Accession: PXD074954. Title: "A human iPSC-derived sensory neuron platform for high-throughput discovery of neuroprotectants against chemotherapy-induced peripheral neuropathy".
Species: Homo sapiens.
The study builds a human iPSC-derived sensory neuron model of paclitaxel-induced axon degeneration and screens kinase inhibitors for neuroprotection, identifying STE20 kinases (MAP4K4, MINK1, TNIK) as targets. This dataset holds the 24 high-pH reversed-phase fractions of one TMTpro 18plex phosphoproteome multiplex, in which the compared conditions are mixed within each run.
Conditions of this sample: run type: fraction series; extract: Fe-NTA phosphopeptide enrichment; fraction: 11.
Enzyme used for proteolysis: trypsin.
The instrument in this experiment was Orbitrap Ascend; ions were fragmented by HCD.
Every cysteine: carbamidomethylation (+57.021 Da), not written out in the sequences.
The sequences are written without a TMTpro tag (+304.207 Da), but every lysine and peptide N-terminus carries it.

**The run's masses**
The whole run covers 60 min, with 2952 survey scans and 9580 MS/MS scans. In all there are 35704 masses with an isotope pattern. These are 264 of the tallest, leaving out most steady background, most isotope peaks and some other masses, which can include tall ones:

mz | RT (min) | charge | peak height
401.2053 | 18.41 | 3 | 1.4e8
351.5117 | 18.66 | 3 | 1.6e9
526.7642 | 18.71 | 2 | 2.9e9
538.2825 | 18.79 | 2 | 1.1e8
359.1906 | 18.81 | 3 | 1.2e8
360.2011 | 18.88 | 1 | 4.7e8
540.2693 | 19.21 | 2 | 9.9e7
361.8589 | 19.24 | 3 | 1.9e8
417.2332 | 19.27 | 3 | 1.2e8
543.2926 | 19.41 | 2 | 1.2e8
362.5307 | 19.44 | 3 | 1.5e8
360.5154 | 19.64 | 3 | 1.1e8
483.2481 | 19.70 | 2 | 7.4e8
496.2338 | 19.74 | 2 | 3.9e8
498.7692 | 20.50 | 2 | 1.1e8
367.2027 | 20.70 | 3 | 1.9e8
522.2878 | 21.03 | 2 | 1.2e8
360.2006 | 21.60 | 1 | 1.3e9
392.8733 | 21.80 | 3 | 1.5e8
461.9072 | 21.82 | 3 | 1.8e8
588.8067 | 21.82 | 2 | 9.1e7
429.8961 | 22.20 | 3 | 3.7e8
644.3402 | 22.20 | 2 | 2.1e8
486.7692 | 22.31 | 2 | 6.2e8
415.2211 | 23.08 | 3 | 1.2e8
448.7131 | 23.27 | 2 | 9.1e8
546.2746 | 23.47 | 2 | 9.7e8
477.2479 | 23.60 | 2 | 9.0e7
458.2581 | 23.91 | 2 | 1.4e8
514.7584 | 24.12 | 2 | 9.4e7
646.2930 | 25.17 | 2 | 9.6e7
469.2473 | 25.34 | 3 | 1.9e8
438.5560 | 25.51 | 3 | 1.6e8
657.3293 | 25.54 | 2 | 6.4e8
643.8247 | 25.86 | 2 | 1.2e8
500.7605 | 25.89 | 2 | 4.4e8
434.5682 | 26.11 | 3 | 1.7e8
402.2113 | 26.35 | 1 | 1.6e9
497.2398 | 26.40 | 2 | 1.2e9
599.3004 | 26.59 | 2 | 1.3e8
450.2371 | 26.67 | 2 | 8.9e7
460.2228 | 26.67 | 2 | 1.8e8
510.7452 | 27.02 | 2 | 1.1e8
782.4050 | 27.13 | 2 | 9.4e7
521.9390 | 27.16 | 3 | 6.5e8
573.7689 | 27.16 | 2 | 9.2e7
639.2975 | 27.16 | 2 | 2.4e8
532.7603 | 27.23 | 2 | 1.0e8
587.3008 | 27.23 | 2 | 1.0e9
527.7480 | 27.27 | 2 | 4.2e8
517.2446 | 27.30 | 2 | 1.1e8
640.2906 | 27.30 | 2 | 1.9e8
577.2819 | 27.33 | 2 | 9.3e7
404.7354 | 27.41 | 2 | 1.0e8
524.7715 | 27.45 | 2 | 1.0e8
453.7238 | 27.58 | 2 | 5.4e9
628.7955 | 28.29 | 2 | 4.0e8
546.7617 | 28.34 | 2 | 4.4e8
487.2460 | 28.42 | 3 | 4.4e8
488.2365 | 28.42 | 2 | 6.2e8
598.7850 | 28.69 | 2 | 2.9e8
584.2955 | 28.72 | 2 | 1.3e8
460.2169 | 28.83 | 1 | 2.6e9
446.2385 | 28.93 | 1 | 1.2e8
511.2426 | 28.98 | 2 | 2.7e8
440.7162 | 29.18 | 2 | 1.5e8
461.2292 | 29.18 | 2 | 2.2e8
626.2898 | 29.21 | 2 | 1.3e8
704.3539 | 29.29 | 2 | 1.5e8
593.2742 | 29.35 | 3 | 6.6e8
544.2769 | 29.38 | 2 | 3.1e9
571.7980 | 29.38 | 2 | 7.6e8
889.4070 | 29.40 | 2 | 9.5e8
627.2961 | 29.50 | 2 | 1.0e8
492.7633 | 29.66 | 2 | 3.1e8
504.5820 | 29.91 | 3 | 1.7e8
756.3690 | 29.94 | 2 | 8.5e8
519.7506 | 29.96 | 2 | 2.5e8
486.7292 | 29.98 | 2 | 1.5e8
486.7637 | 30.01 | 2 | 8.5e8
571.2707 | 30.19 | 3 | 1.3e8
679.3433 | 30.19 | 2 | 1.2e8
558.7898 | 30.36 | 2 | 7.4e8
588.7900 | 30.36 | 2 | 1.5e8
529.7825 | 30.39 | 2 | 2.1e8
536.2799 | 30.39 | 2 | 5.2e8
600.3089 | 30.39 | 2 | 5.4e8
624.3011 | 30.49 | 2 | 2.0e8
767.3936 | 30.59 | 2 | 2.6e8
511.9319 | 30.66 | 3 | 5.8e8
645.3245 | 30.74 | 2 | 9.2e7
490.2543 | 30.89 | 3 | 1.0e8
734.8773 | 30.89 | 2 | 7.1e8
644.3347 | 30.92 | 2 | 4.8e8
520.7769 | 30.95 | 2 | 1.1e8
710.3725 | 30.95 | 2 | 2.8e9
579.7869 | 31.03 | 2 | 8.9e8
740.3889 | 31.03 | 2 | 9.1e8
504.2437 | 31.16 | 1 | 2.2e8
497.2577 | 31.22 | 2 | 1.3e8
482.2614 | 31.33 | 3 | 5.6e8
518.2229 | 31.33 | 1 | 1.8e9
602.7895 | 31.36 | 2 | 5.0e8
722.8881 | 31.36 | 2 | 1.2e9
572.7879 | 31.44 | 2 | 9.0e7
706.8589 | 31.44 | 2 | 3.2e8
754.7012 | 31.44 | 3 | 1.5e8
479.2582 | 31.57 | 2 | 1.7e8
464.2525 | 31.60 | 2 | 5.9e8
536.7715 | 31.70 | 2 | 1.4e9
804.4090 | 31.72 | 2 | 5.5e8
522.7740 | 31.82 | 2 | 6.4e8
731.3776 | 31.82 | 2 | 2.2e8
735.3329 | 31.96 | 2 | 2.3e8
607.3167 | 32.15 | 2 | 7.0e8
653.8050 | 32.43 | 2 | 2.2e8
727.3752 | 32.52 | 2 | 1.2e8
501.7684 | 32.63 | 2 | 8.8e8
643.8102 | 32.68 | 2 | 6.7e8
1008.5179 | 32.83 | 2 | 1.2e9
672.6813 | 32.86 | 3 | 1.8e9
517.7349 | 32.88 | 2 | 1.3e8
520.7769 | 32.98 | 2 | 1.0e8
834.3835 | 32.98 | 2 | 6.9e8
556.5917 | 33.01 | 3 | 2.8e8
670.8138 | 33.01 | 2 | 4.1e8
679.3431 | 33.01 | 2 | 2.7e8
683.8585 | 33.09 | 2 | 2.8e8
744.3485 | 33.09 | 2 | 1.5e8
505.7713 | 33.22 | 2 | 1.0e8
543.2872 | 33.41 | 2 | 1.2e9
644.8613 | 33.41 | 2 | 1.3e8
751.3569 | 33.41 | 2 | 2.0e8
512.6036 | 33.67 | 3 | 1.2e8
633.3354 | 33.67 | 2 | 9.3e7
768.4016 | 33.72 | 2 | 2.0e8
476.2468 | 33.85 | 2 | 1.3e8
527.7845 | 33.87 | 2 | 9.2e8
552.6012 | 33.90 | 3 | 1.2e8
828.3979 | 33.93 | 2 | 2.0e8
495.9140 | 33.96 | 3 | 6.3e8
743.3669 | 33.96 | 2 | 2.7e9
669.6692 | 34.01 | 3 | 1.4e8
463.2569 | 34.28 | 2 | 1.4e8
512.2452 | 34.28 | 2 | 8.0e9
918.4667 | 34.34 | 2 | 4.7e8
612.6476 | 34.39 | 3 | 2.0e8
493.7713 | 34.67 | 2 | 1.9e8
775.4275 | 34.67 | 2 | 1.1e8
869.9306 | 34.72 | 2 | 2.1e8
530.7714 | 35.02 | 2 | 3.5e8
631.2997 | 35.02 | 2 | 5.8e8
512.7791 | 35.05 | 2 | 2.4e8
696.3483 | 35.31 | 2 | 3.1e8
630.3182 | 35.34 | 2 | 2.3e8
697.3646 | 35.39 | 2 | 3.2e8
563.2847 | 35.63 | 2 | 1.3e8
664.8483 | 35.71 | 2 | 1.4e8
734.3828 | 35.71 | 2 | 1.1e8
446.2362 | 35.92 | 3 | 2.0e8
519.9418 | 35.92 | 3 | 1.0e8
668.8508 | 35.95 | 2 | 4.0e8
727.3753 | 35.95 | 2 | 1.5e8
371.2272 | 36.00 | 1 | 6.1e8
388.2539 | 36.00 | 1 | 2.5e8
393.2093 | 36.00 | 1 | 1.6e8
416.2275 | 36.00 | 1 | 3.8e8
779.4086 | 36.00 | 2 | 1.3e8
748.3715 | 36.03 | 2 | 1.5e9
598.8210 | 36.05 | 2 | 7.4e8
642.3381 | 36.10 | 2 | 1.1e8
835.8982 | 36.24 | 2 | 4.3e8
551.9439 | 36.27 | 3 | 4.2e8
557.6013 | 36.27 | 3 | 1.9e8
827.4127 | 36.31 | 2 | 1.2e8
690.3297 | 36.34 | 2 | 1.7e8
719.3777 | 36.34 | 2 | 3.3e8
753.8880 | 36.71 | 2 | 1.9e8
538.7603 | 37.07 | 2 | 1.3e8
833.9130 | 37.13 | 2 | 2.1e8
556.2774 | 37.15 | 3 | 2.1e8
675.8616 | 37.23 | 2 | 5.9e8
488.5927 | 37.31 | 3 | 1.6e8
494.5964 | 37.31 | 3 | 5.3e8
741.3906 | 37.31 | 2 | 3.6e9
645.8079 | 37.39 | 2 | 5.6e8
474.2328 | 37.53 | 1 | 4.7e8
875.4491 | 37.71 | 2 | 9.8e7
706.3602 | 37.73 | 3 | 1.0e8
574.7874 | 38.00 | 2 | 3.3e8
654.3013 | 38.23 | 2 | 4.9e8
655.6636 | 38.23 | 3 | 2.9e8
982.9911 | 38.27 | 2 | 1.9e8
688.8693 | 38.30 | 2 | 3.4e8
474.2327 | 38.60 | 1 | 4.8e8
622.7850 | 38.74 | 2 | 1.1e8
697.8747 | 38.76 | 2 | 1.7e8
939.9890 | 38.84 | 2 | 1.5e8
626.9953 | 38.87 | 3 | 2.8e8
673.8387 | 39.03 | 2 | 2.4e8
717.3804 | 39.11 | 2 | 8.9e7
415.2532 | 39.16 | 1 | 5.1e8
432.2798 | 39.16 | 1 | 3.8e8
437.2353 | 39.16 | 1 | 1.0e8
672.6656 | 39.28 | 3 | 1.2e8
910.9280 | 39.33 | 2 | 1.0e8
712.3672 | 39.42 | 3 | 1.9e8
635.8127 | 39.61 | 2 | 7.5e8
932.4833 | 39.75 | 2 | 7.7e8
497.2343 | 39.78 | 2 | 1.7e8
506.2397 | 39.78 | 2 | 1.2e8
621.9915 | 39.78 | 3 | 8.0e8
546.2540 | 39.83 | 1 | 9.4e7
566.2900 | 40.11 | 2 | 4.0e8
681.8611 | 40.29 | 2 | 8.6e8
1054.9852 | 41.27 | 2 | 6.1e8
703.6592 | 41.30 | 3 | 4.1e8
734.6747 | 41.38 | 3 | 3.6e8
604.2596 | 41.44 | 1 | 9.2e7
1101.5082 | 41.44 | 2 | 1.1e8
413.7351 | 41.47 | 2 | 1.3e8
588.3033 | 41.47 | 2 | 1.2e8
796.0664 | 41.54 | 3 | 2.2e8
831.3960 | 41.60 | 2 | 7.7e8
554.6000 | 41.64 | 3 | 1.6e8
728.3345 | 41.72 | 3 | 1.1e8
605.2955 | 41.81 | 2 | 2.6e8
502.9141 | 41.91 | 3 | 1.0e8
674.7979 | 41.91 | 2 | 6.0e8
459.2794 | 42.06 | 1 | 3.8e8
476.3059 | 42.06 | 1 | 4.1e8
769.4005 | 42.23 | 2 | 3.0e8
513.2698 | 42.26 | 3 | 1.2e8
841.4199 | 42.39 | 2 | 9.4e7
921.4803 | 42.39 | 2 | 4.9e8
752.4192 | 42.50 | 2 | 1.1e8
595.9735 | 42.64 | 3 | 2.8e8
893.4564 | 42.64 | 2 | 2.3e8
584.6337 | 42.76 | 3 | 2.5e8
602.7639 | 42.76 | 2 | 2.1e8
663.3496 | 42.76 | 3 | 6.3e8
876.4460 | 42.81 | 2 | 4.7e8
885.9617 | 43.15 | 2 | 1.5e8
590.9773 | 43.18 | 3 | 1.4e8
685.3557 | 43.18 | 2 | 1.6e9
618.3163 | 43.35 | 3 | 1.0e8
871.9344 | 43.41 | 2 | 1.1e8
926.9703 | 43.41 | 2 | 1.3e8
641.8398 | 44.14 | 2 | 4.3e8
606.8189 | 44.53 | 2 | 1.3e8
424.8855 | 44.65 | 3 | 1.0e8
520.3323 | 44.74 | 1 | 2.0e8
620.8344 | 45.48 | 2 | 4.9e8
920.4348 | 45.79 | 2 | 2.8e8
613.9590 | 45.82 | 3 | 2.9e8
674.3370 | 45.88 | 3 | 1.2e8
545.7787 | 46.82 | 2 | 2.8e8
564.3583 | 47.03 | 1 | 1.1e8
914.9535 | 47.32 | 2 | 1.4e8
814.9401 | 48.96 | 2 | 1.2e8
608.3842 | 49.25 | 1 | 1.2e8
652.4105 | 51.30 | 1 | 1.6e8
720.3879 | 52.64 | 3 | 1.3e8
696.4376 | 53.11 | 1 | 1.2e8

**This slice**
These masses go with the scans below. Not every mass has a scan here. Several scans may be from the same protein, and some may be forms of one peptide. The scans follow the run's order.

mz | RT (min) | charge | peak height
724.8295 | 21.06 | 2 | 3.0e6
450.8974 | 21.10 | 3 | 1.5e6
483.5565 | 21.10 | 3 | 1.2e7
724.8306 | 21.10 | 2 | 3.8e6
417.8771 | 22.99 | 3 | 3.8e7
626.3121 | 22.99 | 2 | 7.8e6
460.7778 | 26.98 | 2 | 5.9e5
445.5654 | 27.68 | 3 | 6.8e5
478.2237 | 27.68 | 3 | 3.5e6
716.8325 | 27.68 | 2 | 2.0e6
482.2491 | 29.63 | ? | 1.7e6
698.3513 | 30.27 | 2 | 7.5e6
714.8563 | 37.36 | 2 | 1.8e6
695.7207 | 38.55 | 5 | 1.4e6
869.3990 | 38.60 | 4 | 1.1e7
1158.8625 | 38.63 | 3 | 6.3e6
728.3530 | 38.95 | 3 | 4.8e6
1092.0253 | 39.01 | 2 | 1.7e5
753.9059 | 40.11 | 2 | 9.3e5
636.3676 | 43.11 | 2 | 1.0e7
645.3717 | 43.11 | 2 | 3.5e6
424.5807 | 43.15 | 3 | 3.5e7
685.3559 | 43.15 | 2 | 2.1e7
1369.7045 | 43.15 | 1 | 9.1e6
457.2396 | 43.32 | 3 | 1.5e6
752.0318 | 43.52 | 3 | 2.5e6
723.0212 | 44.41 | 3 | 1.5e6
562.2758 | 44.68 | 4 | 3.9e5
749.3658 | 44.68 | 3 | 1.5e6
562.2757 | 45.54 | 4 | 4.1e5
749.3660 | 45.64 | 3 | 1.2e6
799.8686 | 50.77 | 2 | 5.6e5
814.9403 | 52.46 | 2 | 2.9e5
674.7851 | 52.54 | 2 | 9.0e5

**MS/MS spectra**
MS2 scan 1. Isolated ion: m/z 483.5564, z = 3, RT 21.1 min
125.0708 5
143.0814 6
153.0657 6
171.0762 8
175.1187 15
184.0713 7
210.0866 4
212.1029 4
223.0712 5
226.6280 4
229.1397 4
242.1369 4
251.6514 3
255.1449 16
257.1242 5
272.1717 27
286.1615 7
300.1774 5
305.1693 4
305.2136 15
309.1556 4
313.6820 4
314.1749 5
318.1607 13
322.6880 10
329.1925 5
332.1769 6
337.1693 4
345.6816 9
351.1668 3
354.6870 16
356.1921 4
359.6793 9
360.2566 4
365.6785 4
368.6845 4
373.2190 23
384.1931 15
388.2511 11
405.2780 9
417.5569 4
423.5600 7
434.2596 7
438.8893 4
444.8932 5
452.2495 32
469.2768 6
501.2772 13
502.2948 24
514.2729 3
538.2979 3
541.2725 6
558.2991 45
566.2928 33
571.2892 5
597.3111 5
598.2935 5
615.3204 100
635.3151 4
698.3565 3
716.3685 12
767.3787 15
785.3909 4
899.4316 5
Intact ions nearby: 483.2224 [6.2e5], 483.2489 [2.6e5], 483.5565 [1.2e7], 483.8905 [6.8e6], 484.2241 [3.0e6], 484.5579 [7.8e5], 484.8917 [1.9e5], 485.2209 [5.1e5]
Peptide call: M[+15.9949]NS[+79.9663]TGGQTPR
Confidence: almost certain
Protein: Protein IWS1 homolog (IWS1, Q96ST2)
Peak identities:
  175.1187 y1
  272.1717 y2
  373.2190 y3
  501.2772 y4
  558.2991 y5
  615.3204 y6
  716.3685 y7
  452.2495 b1
  566.2928 b2
  255.1449 y2-17
  356.1921 y3-17
  242.1369 y4-18^2+
  541.2725 y5-17
  597.3111 y6-18
  598.2935 y6-17
  698.3565 y7-18
  785.3909 y8-98
  899.4316 y9-98
  502.2948 b2-64
  635.3151 b3-98
  538.2979 a2
  305.2136 whole tag

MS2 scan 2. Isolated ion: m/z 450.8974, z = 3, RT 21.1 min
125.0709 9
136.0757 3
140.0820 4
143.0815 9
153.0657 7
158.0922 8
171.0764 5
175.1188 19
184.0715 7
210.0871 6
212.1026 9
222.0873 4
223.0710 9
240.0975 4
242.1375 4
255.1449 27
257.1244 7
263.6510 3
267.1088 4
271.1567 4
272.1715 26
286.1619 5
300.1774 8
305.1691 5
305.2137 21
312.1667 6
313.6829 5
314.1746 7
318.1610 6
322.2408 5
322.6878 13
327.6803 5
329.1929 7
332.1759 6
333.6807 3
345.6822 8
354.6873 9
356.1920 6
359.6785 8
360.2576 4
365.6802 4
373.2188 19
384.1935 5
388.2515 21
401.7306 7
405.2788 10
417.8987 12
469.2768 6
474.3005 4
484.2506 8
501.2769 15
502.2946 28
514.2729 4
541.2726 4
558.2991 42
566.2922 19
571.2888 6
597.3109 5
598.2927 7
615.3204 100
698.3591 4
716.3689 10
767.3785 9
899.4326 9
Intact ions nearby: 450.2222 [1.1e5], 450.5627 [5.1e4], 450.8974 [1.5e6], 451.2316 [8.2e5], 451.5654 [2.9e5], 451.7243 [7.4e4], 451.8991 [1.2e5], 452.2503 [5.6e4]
Relative to scan 1, this peptide measures about 97.98 Da lighter. Recurring here: that scan's b2, y1, y2, y3, y4, y5, y6 and y7.
Peptide call: M[+15.9949]NS[-18.0106]TGGQTPR
Confidence: highly likely
Protein: Protein IWS1 homolog (IWS1, Q96ST2)
Peak identities:
  175.1188 y1
  272.1715 y2
  373.2188 y3
  501.2769 y4
  558.2991 y5
  615.3204 y6
  716.3689 y7
  899.4326 y9
  566.2922 b2
  158.0922 y1-17
  255.1449 y2-17
  356.1920 y3-17
  484.2506 y4-17
  242.1375 y4-18^2+
  541.2726 y5-17
  597.3109 y6-18
  598.2927 y6-17
  698.3591 y7-18
  767.3785 y8-18
  384.1935 y8-18^2+
  502.2946 b2-64
  143.0815 int S[-18.0106]T-28
  153.0657 int S[-18.0106]T-18
  171.0764 int S[-18.0106]T
  184.0715 int NS[-18.0106]
  305.2137 whole tag

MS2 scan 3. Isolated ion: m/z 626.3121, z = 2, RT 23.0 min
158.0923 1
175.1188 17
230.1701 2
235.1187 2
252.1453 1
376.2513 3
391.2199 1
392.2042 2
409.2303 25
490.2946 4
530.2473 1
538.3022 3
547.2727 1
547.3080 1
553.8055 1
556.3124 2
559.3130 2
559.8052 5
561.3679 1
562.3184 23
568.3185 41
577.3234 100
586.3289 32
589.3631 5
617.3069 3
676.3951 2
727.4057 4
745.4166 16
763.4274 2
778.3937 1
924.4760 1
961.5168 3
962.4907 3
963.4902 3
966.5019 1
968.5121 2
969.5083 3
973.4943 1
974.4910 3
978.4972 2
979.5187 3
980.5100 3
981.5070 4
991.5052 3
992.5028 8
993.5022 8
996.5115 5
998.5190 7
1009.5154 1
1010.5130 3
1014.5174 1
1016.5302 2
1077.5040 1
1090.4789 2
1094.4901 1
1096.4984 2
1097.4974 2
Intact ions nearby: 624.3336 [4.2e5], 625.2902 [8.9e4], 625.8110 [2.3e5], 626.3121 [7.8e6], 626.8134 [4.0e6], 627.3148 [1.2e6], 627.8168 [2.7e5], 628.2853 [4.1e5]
Peptide call: ANVSS[+79.9663]PHR
Confidence: almost certain
Protein: Proteasome inhibitor PI31 subunit (PSMF1, Q92530)
Peak identities:
  175.1188 y1
  409.2303 y3
  376.2513 b1
  490.2946 b2
  589.3631 b3
  676.3951 b4
  1077.5040 b7
  158.0923 y1-17
  391.2199 y3-18
  392.2042 y3-17
  778.3937 y7-98
  745.4166 b5-98
  979.5187 b7-98
  530.2473 b7-18^2+
  561.3679 a3
  577.3234 p-98^2+
  617.3069 p-18^2+
  235.1187 int PH

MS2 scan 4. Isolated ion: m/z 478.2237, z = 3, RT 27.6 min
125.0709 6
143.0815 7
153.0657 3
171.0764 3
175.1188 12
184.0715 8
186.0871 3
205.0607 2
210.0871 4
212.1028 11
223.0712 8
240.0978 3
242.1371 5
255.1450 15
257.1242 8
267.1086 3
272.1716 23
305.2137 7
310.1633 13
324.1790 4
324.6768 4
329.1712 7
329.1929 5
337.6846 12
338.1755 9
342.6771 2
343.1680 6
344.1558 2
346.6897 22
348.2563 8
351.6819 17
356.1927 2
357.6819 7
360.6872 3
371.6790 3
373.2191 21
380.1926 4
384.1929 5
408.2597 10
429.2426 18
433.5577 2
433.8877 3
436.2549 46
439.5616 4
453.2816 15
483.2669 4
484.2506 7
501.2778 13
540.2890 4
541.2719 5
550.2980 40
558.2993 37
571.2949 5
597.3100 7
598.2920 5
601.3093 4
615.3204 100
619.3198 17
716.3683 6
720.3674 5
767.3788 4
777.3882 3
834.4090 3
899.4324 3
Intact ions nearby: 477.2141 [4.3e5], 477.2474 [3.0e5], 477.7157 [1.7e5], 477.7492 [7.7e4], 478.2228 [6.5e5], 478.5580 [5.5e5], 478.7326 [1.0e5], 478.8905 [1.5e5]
Compared with scan 1, the neutral mass is about 16.00 Da lighter. Shared peaks include that scan's y1, y2, y3, y4, y5, y6 and y7. Shifted by that mass: scan 1's b1 to 436.2549, b2 to 550.2980.
Peptide call: MNS[+79.9663]TGGQTPR
Confidence: almost certain
Protein: Protein IWS1 homolog (IWS1, Q96ST2)
Peak identities:
  175.1188 y1
  272.1716 y2
  373.2191 y3
  501.2778 y4
  558.2993 y5
  615.3204 y6
  716.3683 y7
  436.2549 b1
  550.2980 b2
  255.1450 y2-17
  356.1927 y3-17
  483.2669 y4-18
  484.2506 y4-17
  242.1371 y4-18^2+
  540.2890 y5-18
  541.2719 y5-17
  597.3100 y6-18
  598.2920 y6-17
  899.4324 y9-98
  619.3198 b3-98
  720.3674 b4-98
  777.3882 b5-98
  834.4090 b6-98
  408.2597 a1
  186.0871 int GQ
  344.1558 int TGGQ
  305.2137 whole tag

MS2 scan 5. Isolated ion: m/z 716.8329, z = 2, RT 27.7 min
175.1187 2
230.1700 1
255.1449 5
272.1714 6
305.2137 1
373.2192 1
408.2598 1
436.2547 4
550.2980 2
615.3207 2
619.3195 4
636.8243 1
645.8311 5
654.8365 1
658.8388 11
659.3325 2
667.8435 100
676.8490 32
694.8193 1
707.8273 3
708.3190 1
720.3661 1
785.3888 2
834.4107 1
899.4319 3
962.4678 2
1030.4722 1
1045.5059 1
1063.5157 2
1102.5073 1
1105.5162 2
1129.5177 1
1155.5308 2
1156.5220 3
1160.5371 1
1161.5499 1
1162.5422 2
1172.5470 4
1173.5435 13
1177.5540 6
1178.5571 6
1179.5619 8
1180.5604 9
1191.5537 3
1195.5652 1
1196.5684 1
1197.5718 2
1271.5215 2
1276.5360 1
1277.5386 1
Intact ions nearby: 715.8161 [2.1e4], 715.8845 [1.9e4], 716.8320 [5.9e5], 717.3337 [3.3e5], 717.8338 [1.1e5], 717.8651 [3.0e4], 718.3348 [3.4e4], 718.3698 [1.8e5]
The same neutral mass as scan 4, at another charge and at about the same time. Recurring here: that scan's b1, b2, y1, y2, y3 and y6.
Peptide call: MNS[+79.9663]TGGQTPR
Confidence: more likely than not
Next best: MNST[+79.9663]GGQTPR (less likely)
The doubt is over which residue is modified.
Protein: Protein IWS1 homolog (IWS1, Q96ST2)
Peak identities (best match):
  175.1187 y1
  272.1714 y2
  373.2192 y3
  615.3207 y6
  436.2547 b1
  550.2980 b2
  255.1449 y2-17
  785.3888 y8-98
  899.4319 y9-98
  619.3195 b3-98
  720.3661 b4-98
  834.4107 b6-98
  962.4678 b7-98
  1063.5157 b8-98
  408.2598 a1
  667.8435 p-98^2+
  707.8273 p-18^2+
  708.3190 p-17^2+
  305.2137 whole tag

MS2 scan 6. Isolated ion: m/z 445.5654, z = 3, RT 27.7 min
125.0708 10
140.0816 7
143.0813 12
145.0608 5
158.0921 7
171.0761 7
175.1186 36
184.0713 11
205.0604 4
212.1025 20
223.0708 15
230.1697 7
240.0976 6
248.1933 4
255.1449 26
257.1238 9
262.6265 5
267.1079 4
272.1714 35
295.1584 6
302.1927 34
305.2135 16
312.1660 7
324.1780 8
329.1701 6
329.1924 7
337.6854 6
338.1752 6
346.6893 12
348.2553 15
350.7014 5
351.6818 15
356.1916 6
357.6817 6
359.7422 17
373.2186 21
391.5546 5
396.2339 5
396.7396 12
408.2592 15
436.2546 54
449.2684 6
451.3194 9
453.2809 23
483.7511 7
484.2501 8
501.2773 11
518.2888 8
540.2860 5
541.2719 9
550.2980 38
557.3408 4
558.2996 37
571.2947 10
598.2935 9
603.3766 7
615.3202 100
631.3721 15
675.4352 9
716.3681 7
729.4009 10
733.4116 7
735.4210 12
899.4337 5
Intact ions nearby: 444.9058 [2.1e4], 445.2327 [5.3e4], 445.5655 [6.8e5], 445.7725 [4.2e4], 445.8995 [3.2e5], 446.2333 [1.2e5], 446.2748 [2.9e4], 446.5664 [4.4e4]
Compared with scan 2, the neutral mass is about 16.00 Da lighter. The peaks in common include that scan's y1, y2, y3, y4, y5, y6, y7 and y9. Moved by the same mass: scan 2's b2 to 550.2980.
Peptide call: MNS[-18.0106]TGGQTPR
Confidence: highly likely
Protein: Protein IWS1 homolog (IWS1, Q96ST2)
Peak identities:
  175.1186 y1
  272.1714 y2
  373.2186 y3
  501.2773 y4
  558.2996 y5
  615.3202 y6
  716.3681 y7
  899.4337 y9
  436.2546 b1
  550.2980 b2
  158.0921 y1-17
  255.1449 y2-17
  356.1916 y3-17
  484.2501 y4-17
  540.2860 y5-18
  541.2719 y5-17
  598.2935 y6-17
  408.2592 a1
  143.0813 int S[-18.0106]T-28
  171.0761 int S[-18.0106]T
  184.0713 int NS[-18.0106]
  305.2135 whole tag

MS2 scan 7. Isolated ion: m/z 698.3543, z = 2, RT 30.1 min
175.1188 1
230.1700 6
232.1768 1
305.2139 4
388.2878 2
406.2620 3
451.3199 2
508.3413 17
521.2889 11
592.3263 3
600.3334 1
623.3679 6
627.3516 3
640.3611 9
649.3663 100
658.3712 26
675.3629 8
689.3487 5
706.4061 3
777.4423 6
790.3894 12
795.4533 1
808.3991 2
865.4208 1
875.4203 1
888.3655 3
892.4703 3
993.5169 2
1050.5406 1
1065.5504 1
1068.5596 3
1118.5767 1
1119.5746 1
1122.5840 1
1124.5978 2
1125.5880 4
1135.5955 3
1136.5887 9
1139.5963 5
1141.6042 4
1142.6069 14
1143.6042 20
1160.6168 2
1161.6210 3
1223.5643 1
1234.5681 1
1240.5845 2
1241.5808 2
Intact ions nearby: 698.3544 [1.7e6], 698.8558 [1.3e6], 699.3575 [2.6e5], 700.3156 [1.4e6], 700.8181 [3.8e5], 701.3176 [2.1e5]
Peptide call: TDAT[+79.9663]DGK
Confidence: almost certain
Protein: Microtubule-associated protein 1B (MAP1B, P46821)
Peak identities:
  451.3199 y1
  508.3413 y2
  623.3679 y3
  875.4203 y5
  406.2620 b1
  521.2889 b2
  592.3263 b3
  888.3655 b5
  706.4061 y4-98
  777.4423 y5-98
  892.4703 y6-98
  675.3629 b4-98
  790.3894 b5-98
  649.3663 p-98^2+
  689.3487 p-18^2+
  305.2139 whole tag

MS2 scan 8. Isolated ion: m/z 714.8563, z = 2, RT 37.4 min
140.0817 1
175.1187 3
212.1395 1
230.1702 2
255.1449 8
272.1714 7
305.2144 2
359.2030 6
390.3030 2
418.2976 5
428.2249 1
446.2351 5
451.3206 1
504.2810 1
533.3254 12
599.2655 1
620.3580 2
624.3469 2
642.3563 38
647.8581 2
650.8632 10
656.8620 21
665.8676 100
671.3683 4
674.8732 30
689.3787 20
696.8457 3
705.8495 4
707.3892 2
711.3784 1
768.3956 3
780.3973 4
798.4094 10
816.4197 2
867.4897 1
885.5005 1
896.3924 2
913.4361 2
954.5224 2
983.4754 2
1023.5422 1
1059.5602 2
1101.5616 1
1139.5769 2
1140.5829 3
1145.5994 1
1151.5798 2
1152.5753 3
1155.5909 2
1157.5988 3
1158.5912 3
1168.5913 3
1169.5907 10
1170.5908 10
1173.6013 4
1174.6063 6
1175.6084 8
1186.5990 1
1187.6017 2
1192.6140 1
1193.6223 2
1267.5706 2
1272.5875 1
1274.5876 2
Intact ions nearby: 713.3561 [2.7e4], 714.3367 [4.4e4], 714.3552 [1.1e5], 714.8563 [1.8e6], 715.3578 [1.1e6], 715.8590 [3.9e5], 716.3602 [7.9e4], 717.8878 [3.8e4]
Peptide call: LDSS[+79.9663]PVSSPR
Confidence: almost certain
Protein: Zinc finger C3H1 domain-containing protein (ZFC3H1, O60293)
Peak identities:
  175.1187 y1
  272.1714 y2
  359.2030 y3
  446.2351 y4
  642.3563 y6
  896.3924 y8
  418.2976 b1
  533.3254 b2
  620.3580 b3
  983.4754 b6
  255.1449 y2-17
  428.2249 y4-18
  624.3469 y6-18
  711.3784 y7-98
  798.4094 y8-98
  913.4361 y9-98
  689.3787 b4-98
  885.5005 b6-98
  1059.5602 b8-98
  390.3030 a1
  665.8676 p-98^2+
  705.8495 p-18^2+
  305.2144 whole tag

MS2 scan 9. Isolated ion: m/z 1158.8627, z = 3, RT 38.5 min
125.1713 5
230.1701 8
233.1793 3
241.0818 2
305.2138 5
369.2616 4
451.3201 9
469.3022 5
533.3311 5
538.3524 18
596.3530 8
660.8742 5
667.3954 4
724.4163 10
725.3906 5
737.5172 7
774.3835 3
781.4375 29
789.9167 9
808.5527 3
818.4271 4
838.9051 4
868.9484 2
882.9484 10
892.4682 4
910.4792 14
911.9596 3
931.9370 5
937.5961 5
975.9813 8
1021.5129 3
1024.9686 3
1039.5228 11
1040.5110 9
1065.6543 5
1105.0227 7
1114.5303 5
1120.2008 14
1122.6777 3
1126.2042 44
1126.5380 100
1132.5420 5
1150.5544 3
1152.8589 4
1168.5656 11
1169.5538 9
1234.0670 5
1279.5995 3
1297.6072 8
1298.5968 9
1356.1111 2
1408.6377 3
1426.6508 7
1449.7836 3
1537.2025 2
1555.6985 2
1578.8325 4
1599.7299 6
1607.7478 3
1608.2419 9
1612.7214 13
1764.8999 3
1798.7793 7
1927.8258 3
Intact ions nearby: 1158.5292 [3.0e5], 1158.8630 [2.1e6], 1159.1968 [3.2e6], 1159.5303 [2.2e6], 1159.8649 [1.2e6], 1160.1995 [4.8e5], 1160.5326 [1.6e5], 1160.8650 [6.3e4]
Peptide call: KAEQGS[+79.9663]EEEGEGEEEEEEGGESK
Confidence: almost certain
Protein: ATP-binding cassette sub-family F member 1 (ABCF1, Q8NE71)
Peak identities:
  451.3201 y1
  538.3524 y2
  667.3954 y3
  724.4163 y4
  781.4375 y5
  910.4792 y6
  1039.5228 y7
  1168.5656 y8
  1297.6072 y9
  1426.6508 y10
  1555.6985 y11
  1612.7214 y12
  1798.7793 y14
  1927.8258 y15
  737.5172 b1
  369.2616 b1^2+
  808.5527 b2
  937.5961 b3
  469.3022 b3^2+
  1065.6543 b4
  533.3311 b4^2+
  1122.6777 b5
  774.3835 b8^2+
  838.9051 b9^2+
  931.9370 b11^2+
  1024.9686 b13^2+
  892.4682 y6-18
  1021.5129 y7-18
  1150.5544 y8-18
  1279.5995 y9-18
  1408.6377 y10-18
  596.3530 b6-98^2+
  660.8742 b7-98^2+
  1449.7836 b8-98
  725.3906 b8-98^2+
  1578.8325 b9-98
  789.9167 b9-98^2+
  818.4271 b10-98^2+
  1764.8999 b11-98
  882.9484 b11-98^2+
  975.9813 b13-98^2+
  1040.5110 b14-98^2+
  1105.0227 b15-98^2+
  1169.5538 b16-98^2+
  1234.0670 b17-98^2+
  1298.5968 b18-98^2+
  1126.2042 p-98^3+
  1152.8589 p-18^3+
  305.2138 whole tag
  1126.5380 p-98^3+ iso1

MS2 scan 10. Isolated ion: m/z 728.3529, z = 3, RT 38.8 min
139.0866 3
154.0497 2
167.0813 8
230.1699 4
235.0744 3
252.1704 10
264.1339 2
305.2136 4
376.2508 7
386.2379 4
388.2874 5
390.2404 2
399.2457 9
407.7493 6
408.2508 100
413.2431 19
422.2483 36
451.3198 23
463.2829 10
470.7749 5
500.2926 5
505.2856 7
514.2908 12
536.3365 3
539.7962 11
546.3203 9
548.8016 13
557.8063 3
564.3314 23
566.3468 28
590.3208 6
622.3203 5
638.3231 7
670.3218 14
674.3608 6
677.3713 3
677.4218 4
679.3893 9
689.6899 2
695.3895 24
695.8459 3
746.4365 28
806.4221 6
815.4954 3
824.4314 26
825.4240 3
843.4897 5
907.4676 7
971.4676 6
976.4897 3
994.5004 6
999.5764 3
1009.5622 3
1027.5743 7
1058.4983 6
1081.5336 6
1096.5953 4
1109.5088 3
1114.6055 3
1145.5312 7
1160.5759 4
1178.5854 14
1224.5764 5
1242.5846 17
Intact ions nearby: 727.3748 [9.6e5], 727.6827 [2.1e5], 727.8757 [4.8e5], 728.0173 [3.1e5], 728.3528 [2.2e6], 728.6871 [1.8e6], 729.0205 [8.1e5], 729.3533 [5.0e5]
Peptide call: ASTIS[+79.9663]PPSSM[+15.9949]EEDK
Confidence: almost certain
Protein: Microtubule-associated protein 1B (MAP1B, P46821)
Peak identities:
  451.3198 y1
  566.3468 y2
  695.3895 y3
  824.4314 y4
  971.4676 y5
  1058.4983 y6
  1145.5312 y7
  1242.5846 y8
  670.3218 y9^2+
  376.2508 b1
  463.2829 b2
  564.3314 b3
  677.4218 b4
  806.4221 y4-18
  907.4676 y5-64
  994.5004 y6-64
  1081.5336 y7-64
  1178.5854 y8-64
  1224.5764 y8-18
  638.3231 y9-64^2+
  546.3203 b3-18
  746.4365 b5-98
  843.4897 b6-98
  1027.5743 b8-98
  1114.6055 b9-98
  536.3365 a3
  235.0744 int SM[+15.9949]
  305.2136 whole tag

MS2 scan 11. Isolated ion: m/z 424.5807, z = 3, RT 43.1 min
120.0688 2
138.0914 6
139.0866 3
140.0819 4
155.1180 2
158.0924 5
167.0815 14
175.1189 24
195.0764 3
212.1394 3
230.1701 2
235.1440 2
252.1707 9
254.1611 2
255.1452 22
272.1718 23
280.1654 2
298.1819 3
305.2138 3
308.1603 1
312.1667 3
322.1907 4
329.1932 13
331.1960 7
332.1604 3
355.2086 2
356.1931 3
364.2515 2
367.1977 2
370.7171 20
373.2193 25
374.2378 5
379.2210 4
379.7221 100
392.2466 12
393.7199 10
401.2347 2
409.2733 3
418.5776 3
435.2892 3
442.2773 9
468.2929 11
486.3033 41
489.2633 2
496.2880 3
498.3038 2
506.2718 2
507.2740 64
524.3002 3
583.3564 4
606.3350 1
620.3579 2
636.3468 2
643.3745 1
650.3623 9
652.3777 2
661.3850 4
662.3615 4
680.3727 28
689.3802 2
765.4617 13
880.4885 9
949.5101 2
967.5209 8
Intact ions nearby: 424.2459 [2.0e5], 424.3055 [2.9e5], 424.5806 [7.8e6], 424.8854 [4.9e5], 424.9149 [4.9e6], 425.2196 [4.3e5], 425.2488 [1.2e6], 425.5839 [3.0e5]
Peptide call: SDIS[-18.0106]PLTPR
Confidence: highly likely
Protein: Microtubule-associated protein 1B (MAP1B, P46821)
Peak identities:
  175.1189 y1
  272.1718 y2
  373.2193 y3
  486.3033 y4
  583.3564 y5
  652.3777 y6
  765.4617 y7
  880.4885 y8
  392.2466 b1
  507.2740 b2
  620.3579 b3
  689.3802 b4
  158.0924 y1-17
  254.1611 y2-18
  255.1452 y2-17
  355.2086 y3-18
  356.1931 y3-17
  468.2929 y4-18
  235.1440 y4-17^2+
  489.2633 b2-18
  364.2515 a1
  661.3850 a4
  418.5776 p-18^3+
  139.0866 int S[-18.0106]P-28
  167.0815 int S[-18.0106]P
  280.1654 int IS[-18.0106]P
  305.2138 whole tag

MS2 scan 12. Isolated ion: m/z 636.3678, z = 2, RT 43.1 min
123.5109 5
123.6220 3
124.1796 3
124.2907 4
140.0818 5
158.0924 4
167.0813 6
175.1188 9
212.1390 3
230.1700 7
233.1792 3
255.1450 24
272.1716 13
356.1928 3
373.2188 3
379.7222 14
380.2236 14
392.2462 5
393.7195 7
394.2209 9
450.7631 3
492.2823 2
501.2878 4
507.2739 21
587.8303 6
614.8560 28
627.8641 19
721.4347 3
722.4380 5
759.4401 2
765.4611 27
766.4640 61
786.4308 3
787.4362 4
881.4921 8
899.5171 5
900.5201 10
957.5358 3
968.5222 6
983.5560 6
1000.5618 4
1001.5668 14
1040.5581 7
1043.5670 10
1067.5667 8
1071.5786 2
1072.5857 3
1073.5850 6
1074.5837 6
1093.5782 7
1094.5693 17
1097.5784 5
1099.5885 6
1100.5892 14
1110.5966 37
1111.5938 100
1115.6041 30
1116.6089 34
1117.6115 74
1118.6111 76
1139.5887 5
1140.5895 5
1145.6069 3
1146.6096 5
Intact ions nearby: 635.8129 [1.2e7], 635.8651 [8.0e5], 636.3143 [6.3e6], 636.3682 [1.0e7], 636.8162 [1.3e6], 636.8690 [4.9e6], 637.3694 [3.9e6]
The same neutral mass as scan 11, in a different charge state and at about the same time. The peaks in common include scan 11's b1, b2, y1, y2, y3 and y7.
Peptide call: SDIS[-18.0106]PLTPR
Confidence: highly likely
Protein: Microtubule-associated protein 1B (MAP1B, P46821)
Peak identities:
  175.1188 y1
  272.1716 y2
  373.2188 y3
  765.4611 y7
  392.2462 b1
  507.2739 b2
  786.4308 b5
  899.5171 b6
  1000.5618 b7
  158.0924 y1-17
  255.1450 y2-17
  356.1928 y3-17

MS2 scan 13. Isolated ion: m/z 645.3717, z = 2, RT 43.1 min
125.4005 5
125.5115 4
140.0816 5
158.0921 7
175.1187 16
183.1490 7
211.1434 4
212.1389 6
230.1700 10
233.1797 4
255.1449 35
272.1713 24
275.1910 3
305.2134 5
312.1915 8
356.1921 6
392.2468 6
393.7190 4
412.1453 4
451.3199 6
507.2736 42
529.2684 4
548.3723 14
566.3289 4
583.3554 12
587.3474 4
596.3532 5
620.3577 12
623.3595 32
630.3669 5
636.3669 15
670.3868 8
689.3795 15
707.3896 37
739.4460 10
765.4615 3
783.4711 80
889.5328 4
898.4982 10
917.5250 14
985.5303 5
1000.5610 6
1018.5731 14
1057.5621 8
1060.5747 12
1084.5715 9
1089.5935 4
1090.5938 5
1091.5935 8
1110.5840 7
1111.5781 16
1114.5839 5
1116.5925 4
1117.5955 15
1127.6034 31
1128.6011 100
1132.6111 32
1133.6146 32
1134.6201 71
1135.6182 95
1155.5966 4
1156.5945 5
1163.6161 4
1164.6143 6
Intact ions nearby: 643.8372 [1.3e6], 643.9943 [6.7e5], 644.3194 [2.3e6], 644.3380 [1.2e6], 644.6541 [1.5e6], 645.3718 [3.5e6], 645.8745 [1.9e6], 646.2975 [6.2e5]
Against scan 12, the neutral mass is about 18.01 Da heavier. Recurring here: that scan's b1, b2, y1 and y2. Shifted by that mass: scan 12's b6 to 917.5250, b7 to 1018.5731, y7 to 783.4711.
Peptide call: SDISPLTPR
Confidence: almost certain
Protein: Microtubule-associated protein 1B (MAP1B, P46821)
Peak identities:
  175.1187 y1
  272.1713 y2
  583.3554 y5
  670.3868 y6
  783.4711 y7
  898.4982 y8
  392.2468 b1
  507.2736 b2
  620.3577 b3
  707.3896 b4
  917.5250 b6
  1018.5731 b7
  158.0921 y1-17
  255.1449 y2-17
  356.1921 y3-17
  566.3289 y5-17
  765.4615 y7-18
  689.3795 b4-18
  1000.5610 b7-18
  889.5328 a6
  636.3669 p-18^2+
  312.1915 int PLT
  305.2134 whole tag

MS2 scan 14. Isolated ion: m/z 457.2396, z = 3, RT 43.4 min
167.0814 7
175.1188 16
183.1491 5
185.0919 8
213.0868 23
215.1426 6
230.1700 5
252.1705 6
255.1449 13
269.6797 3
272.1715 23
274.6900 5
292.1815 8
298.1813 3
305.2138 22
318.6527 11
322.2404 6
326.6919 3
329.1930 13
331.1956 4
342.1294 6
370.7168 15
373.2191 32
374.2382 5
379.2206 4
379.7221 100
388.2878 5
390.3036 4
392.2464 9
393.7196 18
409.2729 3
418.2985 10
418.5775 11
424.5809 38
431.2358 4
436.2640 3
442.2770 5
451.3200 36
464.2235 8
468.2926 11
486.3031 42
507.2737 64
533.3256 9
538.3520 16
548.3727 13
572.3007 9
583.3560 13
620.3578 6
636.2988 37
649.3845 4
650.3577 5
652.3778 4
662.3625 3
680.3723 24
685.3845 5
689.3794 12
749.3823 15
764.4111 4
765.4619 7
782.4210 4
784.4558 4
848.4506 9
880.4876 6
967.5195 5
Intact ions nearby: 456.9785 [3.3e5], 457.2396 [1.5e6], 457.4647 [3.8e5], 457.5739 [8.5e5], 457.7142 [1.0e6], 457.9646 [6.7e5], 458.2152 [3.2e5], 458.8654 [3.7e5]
Against scan 13, the neutral mass is about 79.97 Da heavier. The peaks in common include scan 13's b1, b2, b3, y1, y2 and y5.
Peptide call: SDIS[+79.9663]PLTPR
Confidence: almost certain
Protein: Microtubule-associated protein 1B (MAP1B, P46821)
Peak identities:
  175.1188 y1
  272.1715 y2
  373.2191 y3
  486.3031 y4
  583.3560 y5
  292.1815 y5^2+
  392.2464 b1
  507.2737 b2
  620.3578 b3
  255.1449 y2-17
  468.2926 y4-18
  652.3778 y6-98
  326.6919 y6-98^2+
  765.4619 y7-98
  880.4876 y8-98
  689.3794 b4-98
  424.5809 p-98^3+
  305.2138 whole tag

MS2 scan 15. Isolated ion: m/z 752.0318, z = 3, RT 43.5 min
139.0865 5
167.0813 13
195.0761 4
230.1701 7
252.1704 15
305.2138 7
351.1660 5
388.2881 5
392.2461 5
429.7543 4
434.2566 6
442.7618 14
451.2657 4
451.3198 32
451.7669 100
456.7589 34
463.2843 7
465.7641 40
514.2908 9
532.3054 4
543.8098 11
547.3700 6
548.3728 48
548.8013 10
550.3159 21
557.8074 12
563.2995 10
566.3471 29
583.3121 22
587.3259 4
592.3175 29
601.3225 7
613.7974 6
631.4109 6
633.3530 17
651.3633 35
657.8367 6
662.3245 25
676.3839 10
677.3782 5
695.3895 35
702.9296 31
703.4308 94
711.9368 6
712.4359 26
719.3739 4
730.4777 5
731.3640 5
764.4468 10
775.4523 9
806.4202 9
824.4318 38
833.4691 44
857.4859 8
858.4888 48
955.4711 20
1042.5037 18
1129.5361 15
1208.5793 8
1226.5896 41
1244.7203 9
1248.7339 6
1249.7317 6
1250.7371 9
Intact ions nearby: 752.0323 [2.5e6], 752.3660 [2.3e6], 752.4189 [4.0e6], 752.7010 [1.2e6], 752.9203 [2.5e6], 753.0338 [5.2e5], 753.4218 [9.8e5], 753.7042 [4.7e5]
Relative to scan 10, the neutral mass is about 71.04 Da heavier. Shared peaks include that scan's y1, y2, y3 and y4. Shifted by that mass: scan 10's y5 to 1042.5037 (y6 here), y6 to 1129.5361 (y7 here).
Peptide call: SASTIS[+79.9663]PPSSMEEDK
Confidence: almost certain
Protein: Microtubule-associated protein 1B (MAP1B, P46821)
Peak identities:
  451.3198 y1
  566.3471 y2
  695.3895 y3
  824.4318 y4
  955.4711 y5
  1042.5037 y6
  1129.5361 y7
  1226.5896 y8
  613.7974 y8^2+
  662.3245 y9^2+
  392.2461 b1
  463.2843 b2
  550.3159 b3
  651.3633 b4
  764.4468 b5
  677.3782 y3-18
  806.4202 y4-18
  1208.5793 y8-18
  532.3054 b3-18
  633.3530 b4-18
  833.4691 b6-98
  719.3739 p-98^3+
  305.2138 whole tag

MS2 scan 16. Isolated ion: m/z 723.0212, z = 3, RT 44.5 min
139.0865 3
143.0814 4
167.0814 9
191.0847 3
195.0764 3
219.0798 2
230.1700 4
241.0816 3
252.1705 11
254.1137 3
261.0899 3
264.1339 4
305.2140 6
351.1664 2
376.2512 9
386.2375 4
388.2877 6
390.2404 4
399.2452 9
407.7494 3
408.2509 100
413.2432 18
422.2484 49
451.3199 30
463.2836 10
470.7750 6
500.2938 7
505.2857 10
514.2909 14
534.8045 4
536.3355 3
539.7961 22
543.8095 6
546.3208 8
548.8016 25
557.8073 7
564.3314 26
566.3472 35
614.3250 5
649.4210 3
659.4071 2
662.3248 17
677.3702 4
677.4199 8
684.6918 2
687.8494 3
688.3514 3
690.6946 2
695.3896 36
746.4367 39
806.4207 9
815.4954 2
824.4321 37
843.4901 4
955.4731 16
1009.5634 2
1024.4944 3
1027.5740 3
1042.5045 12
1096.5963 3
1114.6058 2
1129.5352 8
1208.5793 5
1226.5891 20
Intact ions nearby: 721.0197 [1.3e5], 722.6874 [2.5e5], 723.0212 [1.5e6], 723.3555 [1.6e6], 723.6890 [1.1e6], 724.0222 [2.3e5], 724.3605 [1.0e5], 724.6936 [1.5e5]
Compared with scan 10, the neutral mass is about 16.00 Da lighter. Shared peaks include scan 10's b1, b2, b3, b4, y1, y2, y3 and y4. Shifted by that mass, divided by the ion's charge: that scan's y5 to 955.4731, y6 to 1042.5045, y7 to 1129.5352, y8 to 1226.5891, y9^2+ to 662.3248.
Peptide call: ASTIS[+79.9663]PPSSMEEDK
Confidence: almost certain
Protein: Microtubule-associated protein 1B (MAP1B, P46821)
Peak identities:
  451.3199 y1
  566.3472 y2
  695.3896 y3
  824.4321 y4
  955.4731 y5
  1042.5045 y6
  1129.5352 y7
  1226.5891 y8
  662.3248 y9^2+
  376.2512 b1
  463.2836 b2
  564.3314 b3
  677.4199 b4
  806.4207 y4-18
  1024.4944 y6-18
  1208.5793 y8-18
  546.3208 b3-18
  659.4071 b4-18
  746.4367 b5-98
  843.4901 b6-98
  1027.5740 b8-98
  1114.6058 b9-98
  536.3355 a3
  649.4210 a4
  191.0847 int SM-28
  219.0798 int SM
  261.0899 int ME
  305.2140 whole tag

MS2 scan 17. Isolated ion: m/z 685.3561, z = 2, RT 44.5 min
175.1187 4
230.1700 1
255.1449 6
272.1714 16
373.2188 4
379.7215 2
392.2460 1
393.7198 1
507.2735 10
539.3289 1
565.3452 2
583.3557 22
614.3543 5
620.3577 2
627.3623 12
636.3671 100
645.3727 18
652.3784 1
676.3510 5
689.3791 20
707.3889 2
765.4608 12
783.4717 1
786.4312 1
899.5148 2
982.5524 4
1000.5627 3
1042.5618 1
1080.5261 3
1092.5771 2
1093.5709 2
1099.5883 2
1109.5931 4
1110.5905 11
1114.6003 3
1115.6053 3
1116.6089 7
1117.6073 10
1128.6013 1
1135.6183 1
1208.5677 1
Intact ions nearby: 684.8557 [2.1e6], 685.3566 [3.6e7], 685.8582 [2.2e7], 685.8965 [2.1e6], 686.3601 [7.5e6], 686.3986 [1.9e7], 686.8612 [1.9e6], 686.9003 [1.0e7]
Same neutral mass as scan 14, at another charge. The peaks in common include scan 14's b1, b2, b3, y1, y2, y3 and y5.
Peptide call: SDIS[+79.9663]PLTPR
Confidence: almost certain
Protein: Microtubule-associated protein 1B (MAP1B, P46821)
Peak identities:
  175.1187 y1
  272.1714 y2
  373.2188 y3
  583.3557 y5
  392.2460 b1
  507.2735 b2
  620.3577 b3
  255.1449 y2-17
  565.3452 y5-18
  652.3784 y6-98
  765.4608 y7-98
  689.3791 b4-98
  786.4312 b5-98
  899.5148 b6-98
  1000.5627 b7-98
  1080.5261 b7-18
  636.3671 p-98^2+
  676.3510 p-18^2+

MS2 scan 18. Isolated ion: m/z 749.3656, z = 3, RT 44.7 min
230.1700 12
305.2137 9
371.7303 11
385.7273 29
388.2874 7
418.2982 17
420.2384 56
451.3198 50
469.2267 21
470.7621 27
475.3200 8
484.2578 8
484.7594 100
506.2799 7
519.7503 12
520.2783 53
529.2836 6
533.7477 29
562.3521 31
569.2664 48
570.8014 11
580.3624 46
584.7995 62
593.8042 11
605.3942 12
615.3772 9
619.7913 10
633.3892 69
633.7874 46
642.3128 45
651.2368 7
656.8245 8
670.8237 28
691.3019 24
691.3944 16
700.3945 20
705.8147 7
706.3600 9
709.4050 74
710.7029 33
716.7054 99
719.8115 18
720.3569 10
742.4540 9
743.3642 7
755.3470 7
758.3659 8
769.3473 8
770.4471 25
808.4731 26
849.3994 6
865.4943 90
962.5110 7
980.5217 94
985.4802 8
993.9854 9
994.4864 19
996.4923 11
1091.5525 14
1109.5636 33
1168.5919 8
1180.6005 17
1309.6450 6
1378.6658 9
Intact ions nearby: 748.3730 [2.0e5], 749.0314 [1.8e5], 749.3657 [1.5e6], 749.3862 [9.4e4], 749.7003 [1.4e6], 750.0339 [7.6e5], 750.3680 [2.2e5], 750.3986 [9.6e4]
Peptide call: LGSAHS[+79.9663]EAEN[+0.9840]GVEEK
Confidence: highly likely
Protein: GRAM domain-containing protein 2B (GRAMD2B, Q96HH9)
Peak identities:
  451.3198 y1
  580.3624 y2
  709.4050 y3
  808.4731 y4
  865.4943 y5
  980.5217 y6
  1109.5636 y7
  1180.6005 y8
  1309.6450 y9
  418.2982 b1
  475.3200 b2
  562.3521 b3
  633.3892 b4
  770.4471 b5
  385.7273 b5^2+
  469.2267 b6^2+
  533.7477 b7^2+
  569.2664 b8^2+
  633.7874 b9^2+
  691.3019 b10^2+
  719.8115 b11^2+
  769.3473 b12^2+
  691.3944 y3-18
  962.5110 y6-18
  1091.5525 y7-18
  1378.6658 y10-98
  758.3659 y11-98^2+
  615.3772 b4-18
  420.2384 b6-98^2+
  484.7594 b7-98^2+
  520.2783 b8-98^2+
  1168.5919 b9-98
  584.7995 b9-98^2+
  642.3128 b10-98^2+
  670.8237 b11-98^2+
  720.3569 b12-98^2+
  849.3994 b14-98^2+
  605.3942 a4
  742.4540 a5
  716.7054 p-98^3+
  743.3642 p-18^3+
  305.2137 whole tag

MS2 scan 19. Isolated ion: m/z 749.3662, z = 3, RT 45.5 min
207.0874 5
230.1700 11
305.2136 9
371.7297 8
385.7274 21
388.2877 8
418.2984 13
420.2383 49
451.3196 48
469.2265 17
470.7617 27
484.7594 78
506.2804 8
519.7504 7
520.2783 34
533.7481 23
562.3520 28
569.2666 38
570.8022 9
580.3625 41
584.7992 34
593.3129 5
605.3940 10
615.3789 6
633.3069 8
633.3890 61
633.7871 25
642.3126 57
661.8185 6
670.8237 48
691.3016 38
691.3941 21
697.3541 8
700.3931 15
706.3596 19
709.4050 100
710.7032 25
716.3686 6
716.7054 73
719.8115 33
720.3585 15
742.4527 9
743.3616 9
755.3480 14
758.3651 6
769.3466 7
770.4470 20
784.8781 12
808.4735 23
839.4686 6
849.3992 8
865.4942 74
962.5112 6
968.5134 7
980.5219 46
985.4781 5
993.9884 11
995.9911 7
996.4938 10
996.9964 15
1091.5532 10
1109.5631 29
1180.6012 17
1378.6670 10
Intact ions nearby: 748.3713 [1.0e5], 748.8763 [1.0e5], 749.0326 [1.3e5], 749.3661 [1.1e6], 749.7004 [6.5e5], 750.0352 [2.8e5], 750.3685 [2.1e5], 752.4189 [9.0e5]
Same precursor as scan 18. Recurring here: that scan's y1, y2, y3, y4, y5, y6, y7 and y8.
Peptide call: LGSAHS[+79.9663]EAEN[+0.9840]GVEEK
Confidence: highly likely
Protein: GRAM domain-containing protein 2B (GRAMD2B, Q96HH9)
Peak identities:
  451.3196 y1
  580.3625 y2
  709.4050 y3
  808.4735 y4
  865.4942 y5
  980.5219 y6
  1109.5631 y7
  1180.6012 y8
  418.2984 b1
  562.3520 b3
  633.3890 b4
  770.4470 b5
  385.7274 b5^2+
  469.2265 b6^2+
  533.7481 b7^2+
  569.2666 b8^2+
  633.7871 b9^2+
  691.3016 b10^2+
  719.8115 b11^2+
  769.3466 b12^2+
  691.3941 y3-18
  962.5112 y6-18
  1091.5532 y7-18
  1378.6670 y10-98
  758.3651 y11-98^2+
  615.3789 b4-18
  839.4686 b6-98
  420.2383 b6-98^2+
  968.5134 b7-98
  484.7594 b7-98^2+
  520.2783 b8-98^2+
  584.7992 b9-98^2+
  642.3126 b10-98^2+
  670.8237 b11-98^2+
  720.3585 b12-98^2+
  784.8781 b13-98^2+
  849.3992 b14-98^2+
  605.3940 a4
  742.4527 a5
  716.7054 p-98^3+
  743.3616 p-18^3+
  305.2136 whole tag

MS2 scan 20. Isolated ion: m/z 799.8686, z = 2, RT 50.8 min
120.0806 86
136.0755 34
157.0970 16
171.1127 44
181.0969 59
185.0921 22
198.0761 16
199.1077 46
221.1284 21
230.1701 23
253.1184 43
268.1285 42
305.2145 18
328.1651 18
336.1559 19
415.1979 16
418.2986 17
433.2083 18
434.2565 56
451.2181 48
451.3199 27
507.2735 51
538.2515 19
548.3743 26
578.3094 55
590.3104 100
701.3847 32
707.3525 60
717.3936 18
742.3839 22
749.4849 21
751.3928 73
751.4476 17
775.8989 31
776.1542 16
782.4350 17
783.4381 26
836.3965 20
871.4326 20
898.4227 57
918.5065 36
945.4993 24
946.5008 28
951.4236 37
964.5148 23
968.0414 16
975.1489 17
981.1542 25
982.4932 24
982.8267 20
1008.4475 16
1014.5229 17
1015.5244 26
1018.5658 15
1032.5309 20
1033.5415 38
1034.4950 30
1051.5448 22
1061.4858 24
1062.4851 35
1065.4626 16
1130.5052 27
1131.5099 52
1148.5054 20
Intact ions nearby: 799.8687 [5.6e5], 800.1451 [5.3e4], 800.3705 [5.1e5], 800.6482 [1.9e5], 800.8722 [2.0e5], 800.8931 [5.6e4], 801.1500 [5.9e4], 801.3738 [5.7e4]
Peptide call: ESS[+79.9663]PLYSPTFS
Confidence: highly likely
Next best: ES[+79.9663]SPLYSPTFS (less likely)
The doubt is over which residue is modified.
Protein: Microtubule-associated protein 1B (MAP1B, P46821)
Peak identities (best match):
  253.1184 y2
  451.2181 y4
  538.2515 y5
  434.2565 b1
  898.4227 b5
  1061.4858 b6
  336.1559 y3-18
  433.2083 y4-18
  590.3104 b3-98
  1130.5052 b7-18
  120.0806 immonium F
  136.0755 immonium Y
  305.2145 whole tag

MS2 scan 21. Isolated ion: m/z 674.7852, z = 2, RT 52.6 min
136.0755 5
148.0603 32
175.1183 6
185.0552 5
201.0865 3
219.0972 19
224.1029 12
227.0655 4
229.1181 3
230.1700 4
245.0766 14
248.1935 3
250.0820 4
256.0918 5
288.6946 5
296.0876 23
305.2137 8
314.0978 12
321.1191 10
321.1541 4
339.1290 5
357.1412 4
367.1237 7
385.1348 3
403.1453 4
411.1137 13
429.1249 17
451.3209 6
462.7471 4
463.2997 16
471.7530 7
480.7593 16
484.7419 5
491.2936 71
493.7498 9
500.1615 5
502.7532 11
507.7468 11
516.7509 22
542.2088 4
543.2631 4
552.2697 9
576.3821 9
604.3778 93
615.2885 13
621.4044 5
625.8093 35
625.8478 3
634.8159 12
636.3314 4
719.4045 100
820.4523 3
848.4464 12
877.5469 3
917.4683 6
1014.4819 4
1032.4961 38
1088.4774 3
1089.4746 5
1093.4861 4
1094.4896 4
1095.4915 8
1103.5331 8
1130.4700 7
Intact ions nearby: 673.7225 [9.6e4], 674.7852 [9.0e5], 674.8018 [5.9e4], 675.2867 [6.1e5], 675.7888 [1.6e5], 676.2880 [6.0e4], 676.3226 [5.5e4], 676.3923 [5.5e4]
Peptide call: WLDES[+79.9663]DAE
Confidence: almost certain
Protein: Very-long-chain (3R)-3-hydroxyacyl-CoA dehydratase 3 (HACD3, Q9P035)
Peak identities:
  148.0603 y1
  219.0972 y2
  491.2936 b1
  604.3778 b2
  719.4045 b3
  848.4464 b4
  1130.4700 b6
  201.0865 y2-18
  403.1453 y4-98
  917.4683 b5-98
  1032.4961 b6-98
  1103.5331 b7-98
  463.2997 a1
  576.3821 a2
  820.4523 a4
  227.0655 int DE-18
  229.1181 int LD
  245.0766 int DE
  305.2137 whole tag

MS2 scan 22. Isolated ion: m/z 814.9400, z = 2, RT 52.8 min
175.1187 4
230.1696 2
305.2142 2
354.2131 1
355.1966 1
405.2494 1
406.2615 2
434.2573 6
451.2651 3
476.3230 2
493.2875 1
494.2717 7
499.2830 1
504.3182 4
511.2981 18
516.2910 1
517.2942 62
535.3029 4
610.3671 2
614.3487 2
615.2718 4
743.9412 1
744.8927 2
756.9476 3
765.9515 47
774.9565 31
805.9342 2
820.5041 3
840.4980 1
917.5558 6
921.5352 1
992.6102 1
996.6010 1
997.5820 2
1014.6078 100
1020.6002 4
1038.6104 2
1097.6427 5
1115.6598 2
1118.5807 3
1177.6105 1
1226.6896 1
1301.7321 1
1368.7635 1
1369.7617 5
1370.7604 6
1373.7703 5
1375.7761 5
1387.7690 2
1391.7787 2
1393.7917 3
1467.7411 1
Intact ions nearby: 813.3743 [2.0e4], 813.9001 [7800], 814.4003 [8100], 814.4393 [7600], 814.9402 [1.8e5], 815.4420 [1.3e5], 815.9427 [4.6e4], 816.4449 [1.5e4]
Peptide call: ET[+79.9663]PPPLVPPAAR
Confidence: almost certain
Protein: Methylosome protein WDR77 (WDR77, Q9BQA1)
Peak identities:
  175.1187 y1
  511.2981 y5
  610.3671 y6
  820.5041 y8
  917.5558 y9
  1014.6078 y10
  434.2573 b1
  615.2718 b2
  1118.5807 b7
  494.2717 y5-17
  997.5820 y10-17
  1097.6427 y11-98
  1177.6105 y11-18
  517.2942 b2-98
  614.3487 b3-98
  921.5352 b6-98
  1020.6002 b7-98
  406.2615 a1
  765.9515 p-98^2+
  805.9342 p-18^2+
  405.2494 int PPPL
  504.3182 int PPPLV
  305.2142 whole tag

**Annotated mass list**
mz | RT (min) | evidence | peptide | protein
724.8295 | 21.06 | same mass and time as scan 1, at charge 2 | M[+15.9949]NS[+79.9663]TGGQTPR | IWS1
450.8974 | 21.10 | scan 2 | M[+15.9949]NS[-18.0106]TGGQTPR | IWS1
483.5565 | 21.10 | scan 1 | M[+15.9949]NS[+79.9663]TGGQTPR | IWS1
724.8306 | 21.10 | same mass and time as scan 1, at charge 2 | M[+15.9949]NS[+79.9663]TGGQTPR | IWS1
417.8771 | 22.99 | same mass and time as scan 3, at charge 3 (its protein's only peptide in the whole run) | ANVSS[+79.9663]PHR | PSMF1 (rests on one peptide)
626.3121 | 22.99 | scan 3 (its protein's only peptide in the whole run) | ANVSS[+79.9663]PHR | PSMF1 (rests on one peptide)
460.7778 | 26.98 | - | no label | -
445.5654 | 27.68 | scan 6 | MNS[-18.0106]TGGQTPR | IWS1
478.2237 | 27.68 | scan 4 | MNS[+79.9663]TGGQTPR | IWS1
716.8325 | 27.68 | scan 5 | MNS[+79.9663]TGGQTPR (site uncertain) | IWS1
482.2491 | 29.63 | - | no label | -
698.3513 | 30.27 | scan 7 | TDAT[+79.9663]DGK | MAP1B
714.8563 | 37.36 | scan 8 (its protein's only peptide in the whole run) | LDSS[+79.9663]PVSSPR | ZFC3H1 (rests on one peptide)
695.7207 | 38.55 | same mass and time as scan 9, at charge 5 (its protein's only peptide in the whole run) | KAEQGS[+79.9663]EEEGEGEEEEEEGGESK | ABCF1 (rests on one peptide)
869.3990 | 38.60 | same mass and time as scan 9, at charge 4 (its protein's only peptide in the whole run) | KAEQGS[+79.9663]EEEGEGEEEEEEGGESK | ABCF1 (rests on one peptide)
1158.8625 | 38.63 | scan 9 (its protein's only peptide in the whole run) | KAEQGS[+79.9663]EEEGEGEEEEEEGGESK | ABCF1 (rests on one peptide)
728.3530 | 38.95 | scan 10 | ASTIS[+79.9663]PPSSM[+15.9949]EEDK | MAP1B
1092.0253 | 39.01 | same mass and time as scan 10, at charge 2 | ASTIS[+79.9663]PPSSM[+15.9949]EEDK | MAP1B
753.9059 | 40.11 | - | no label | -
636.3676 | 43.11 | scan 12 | SDIS[-18.0106]PLTPR | MAP1B
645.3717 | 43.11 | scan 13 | SDISPLTPR | MAP1B
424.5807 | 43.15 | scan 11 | SDIS[-18.0106]PLTPR | MAP1B
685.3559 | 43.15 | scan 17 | SDIS[+79.9663]PLTPR | MAP1B
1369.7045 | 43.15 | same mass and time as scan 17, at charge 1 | SDIS[+79.9663]PLTPR | MAP1B
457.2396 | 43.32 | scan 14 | SDIS[+79.9663]PLTPR | MAP1B
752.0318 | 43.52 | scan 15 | SASTIS[+79.9663]PPSSMEEDK | MAP1B
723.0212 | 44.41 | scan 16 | ASTIS[+79.9663]PPSSMEEDK | MAP1B
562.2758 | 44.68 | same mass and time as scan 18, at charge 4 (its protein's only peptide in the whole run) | LGSAHS[+79.9663]EAEN[+0.9840]GVEEK | GRAMD2B (rests on one peptide)
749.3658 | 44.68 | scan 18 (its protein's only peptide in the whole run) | LGSAHS[+79.9663]EAEN[+0.9840]GVEEK | GRAMD2B (rests on one peptide)
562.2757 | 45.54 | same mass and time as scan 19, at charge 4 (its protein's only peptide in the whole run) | LGSAHS[+79.9663]EAEN[+0.9840]GVEEK | GRAMD2B (rests on one peptide)
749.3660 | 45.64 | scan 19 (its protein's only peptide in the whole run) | LGSAHS[+79.9663]EAEN[+0.9840]GVEEK | GRAMD2B (rests on one peptide)
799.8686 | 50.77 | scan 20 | ESS[+79.9663]PLYSPTFS (site uncertain) | MAP1B
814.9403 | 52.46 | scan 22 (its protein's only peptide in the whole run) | ET[+79.9663]PPPLVPPAAR | WDR77 (rests on one peptide)
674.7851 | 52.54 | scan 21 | WLDES[+79.9663]DAE | HACD3

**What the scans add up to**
- Scans 7, 10, 11, 12, 13, 14, 15, 16, 17 and 20: 5 peptides of Microtubule-associated protein 1B (MAP1B, P46821). These scans cover residues 1192-1198, 1203-1217 and 1782-1801 of its 2468 residues.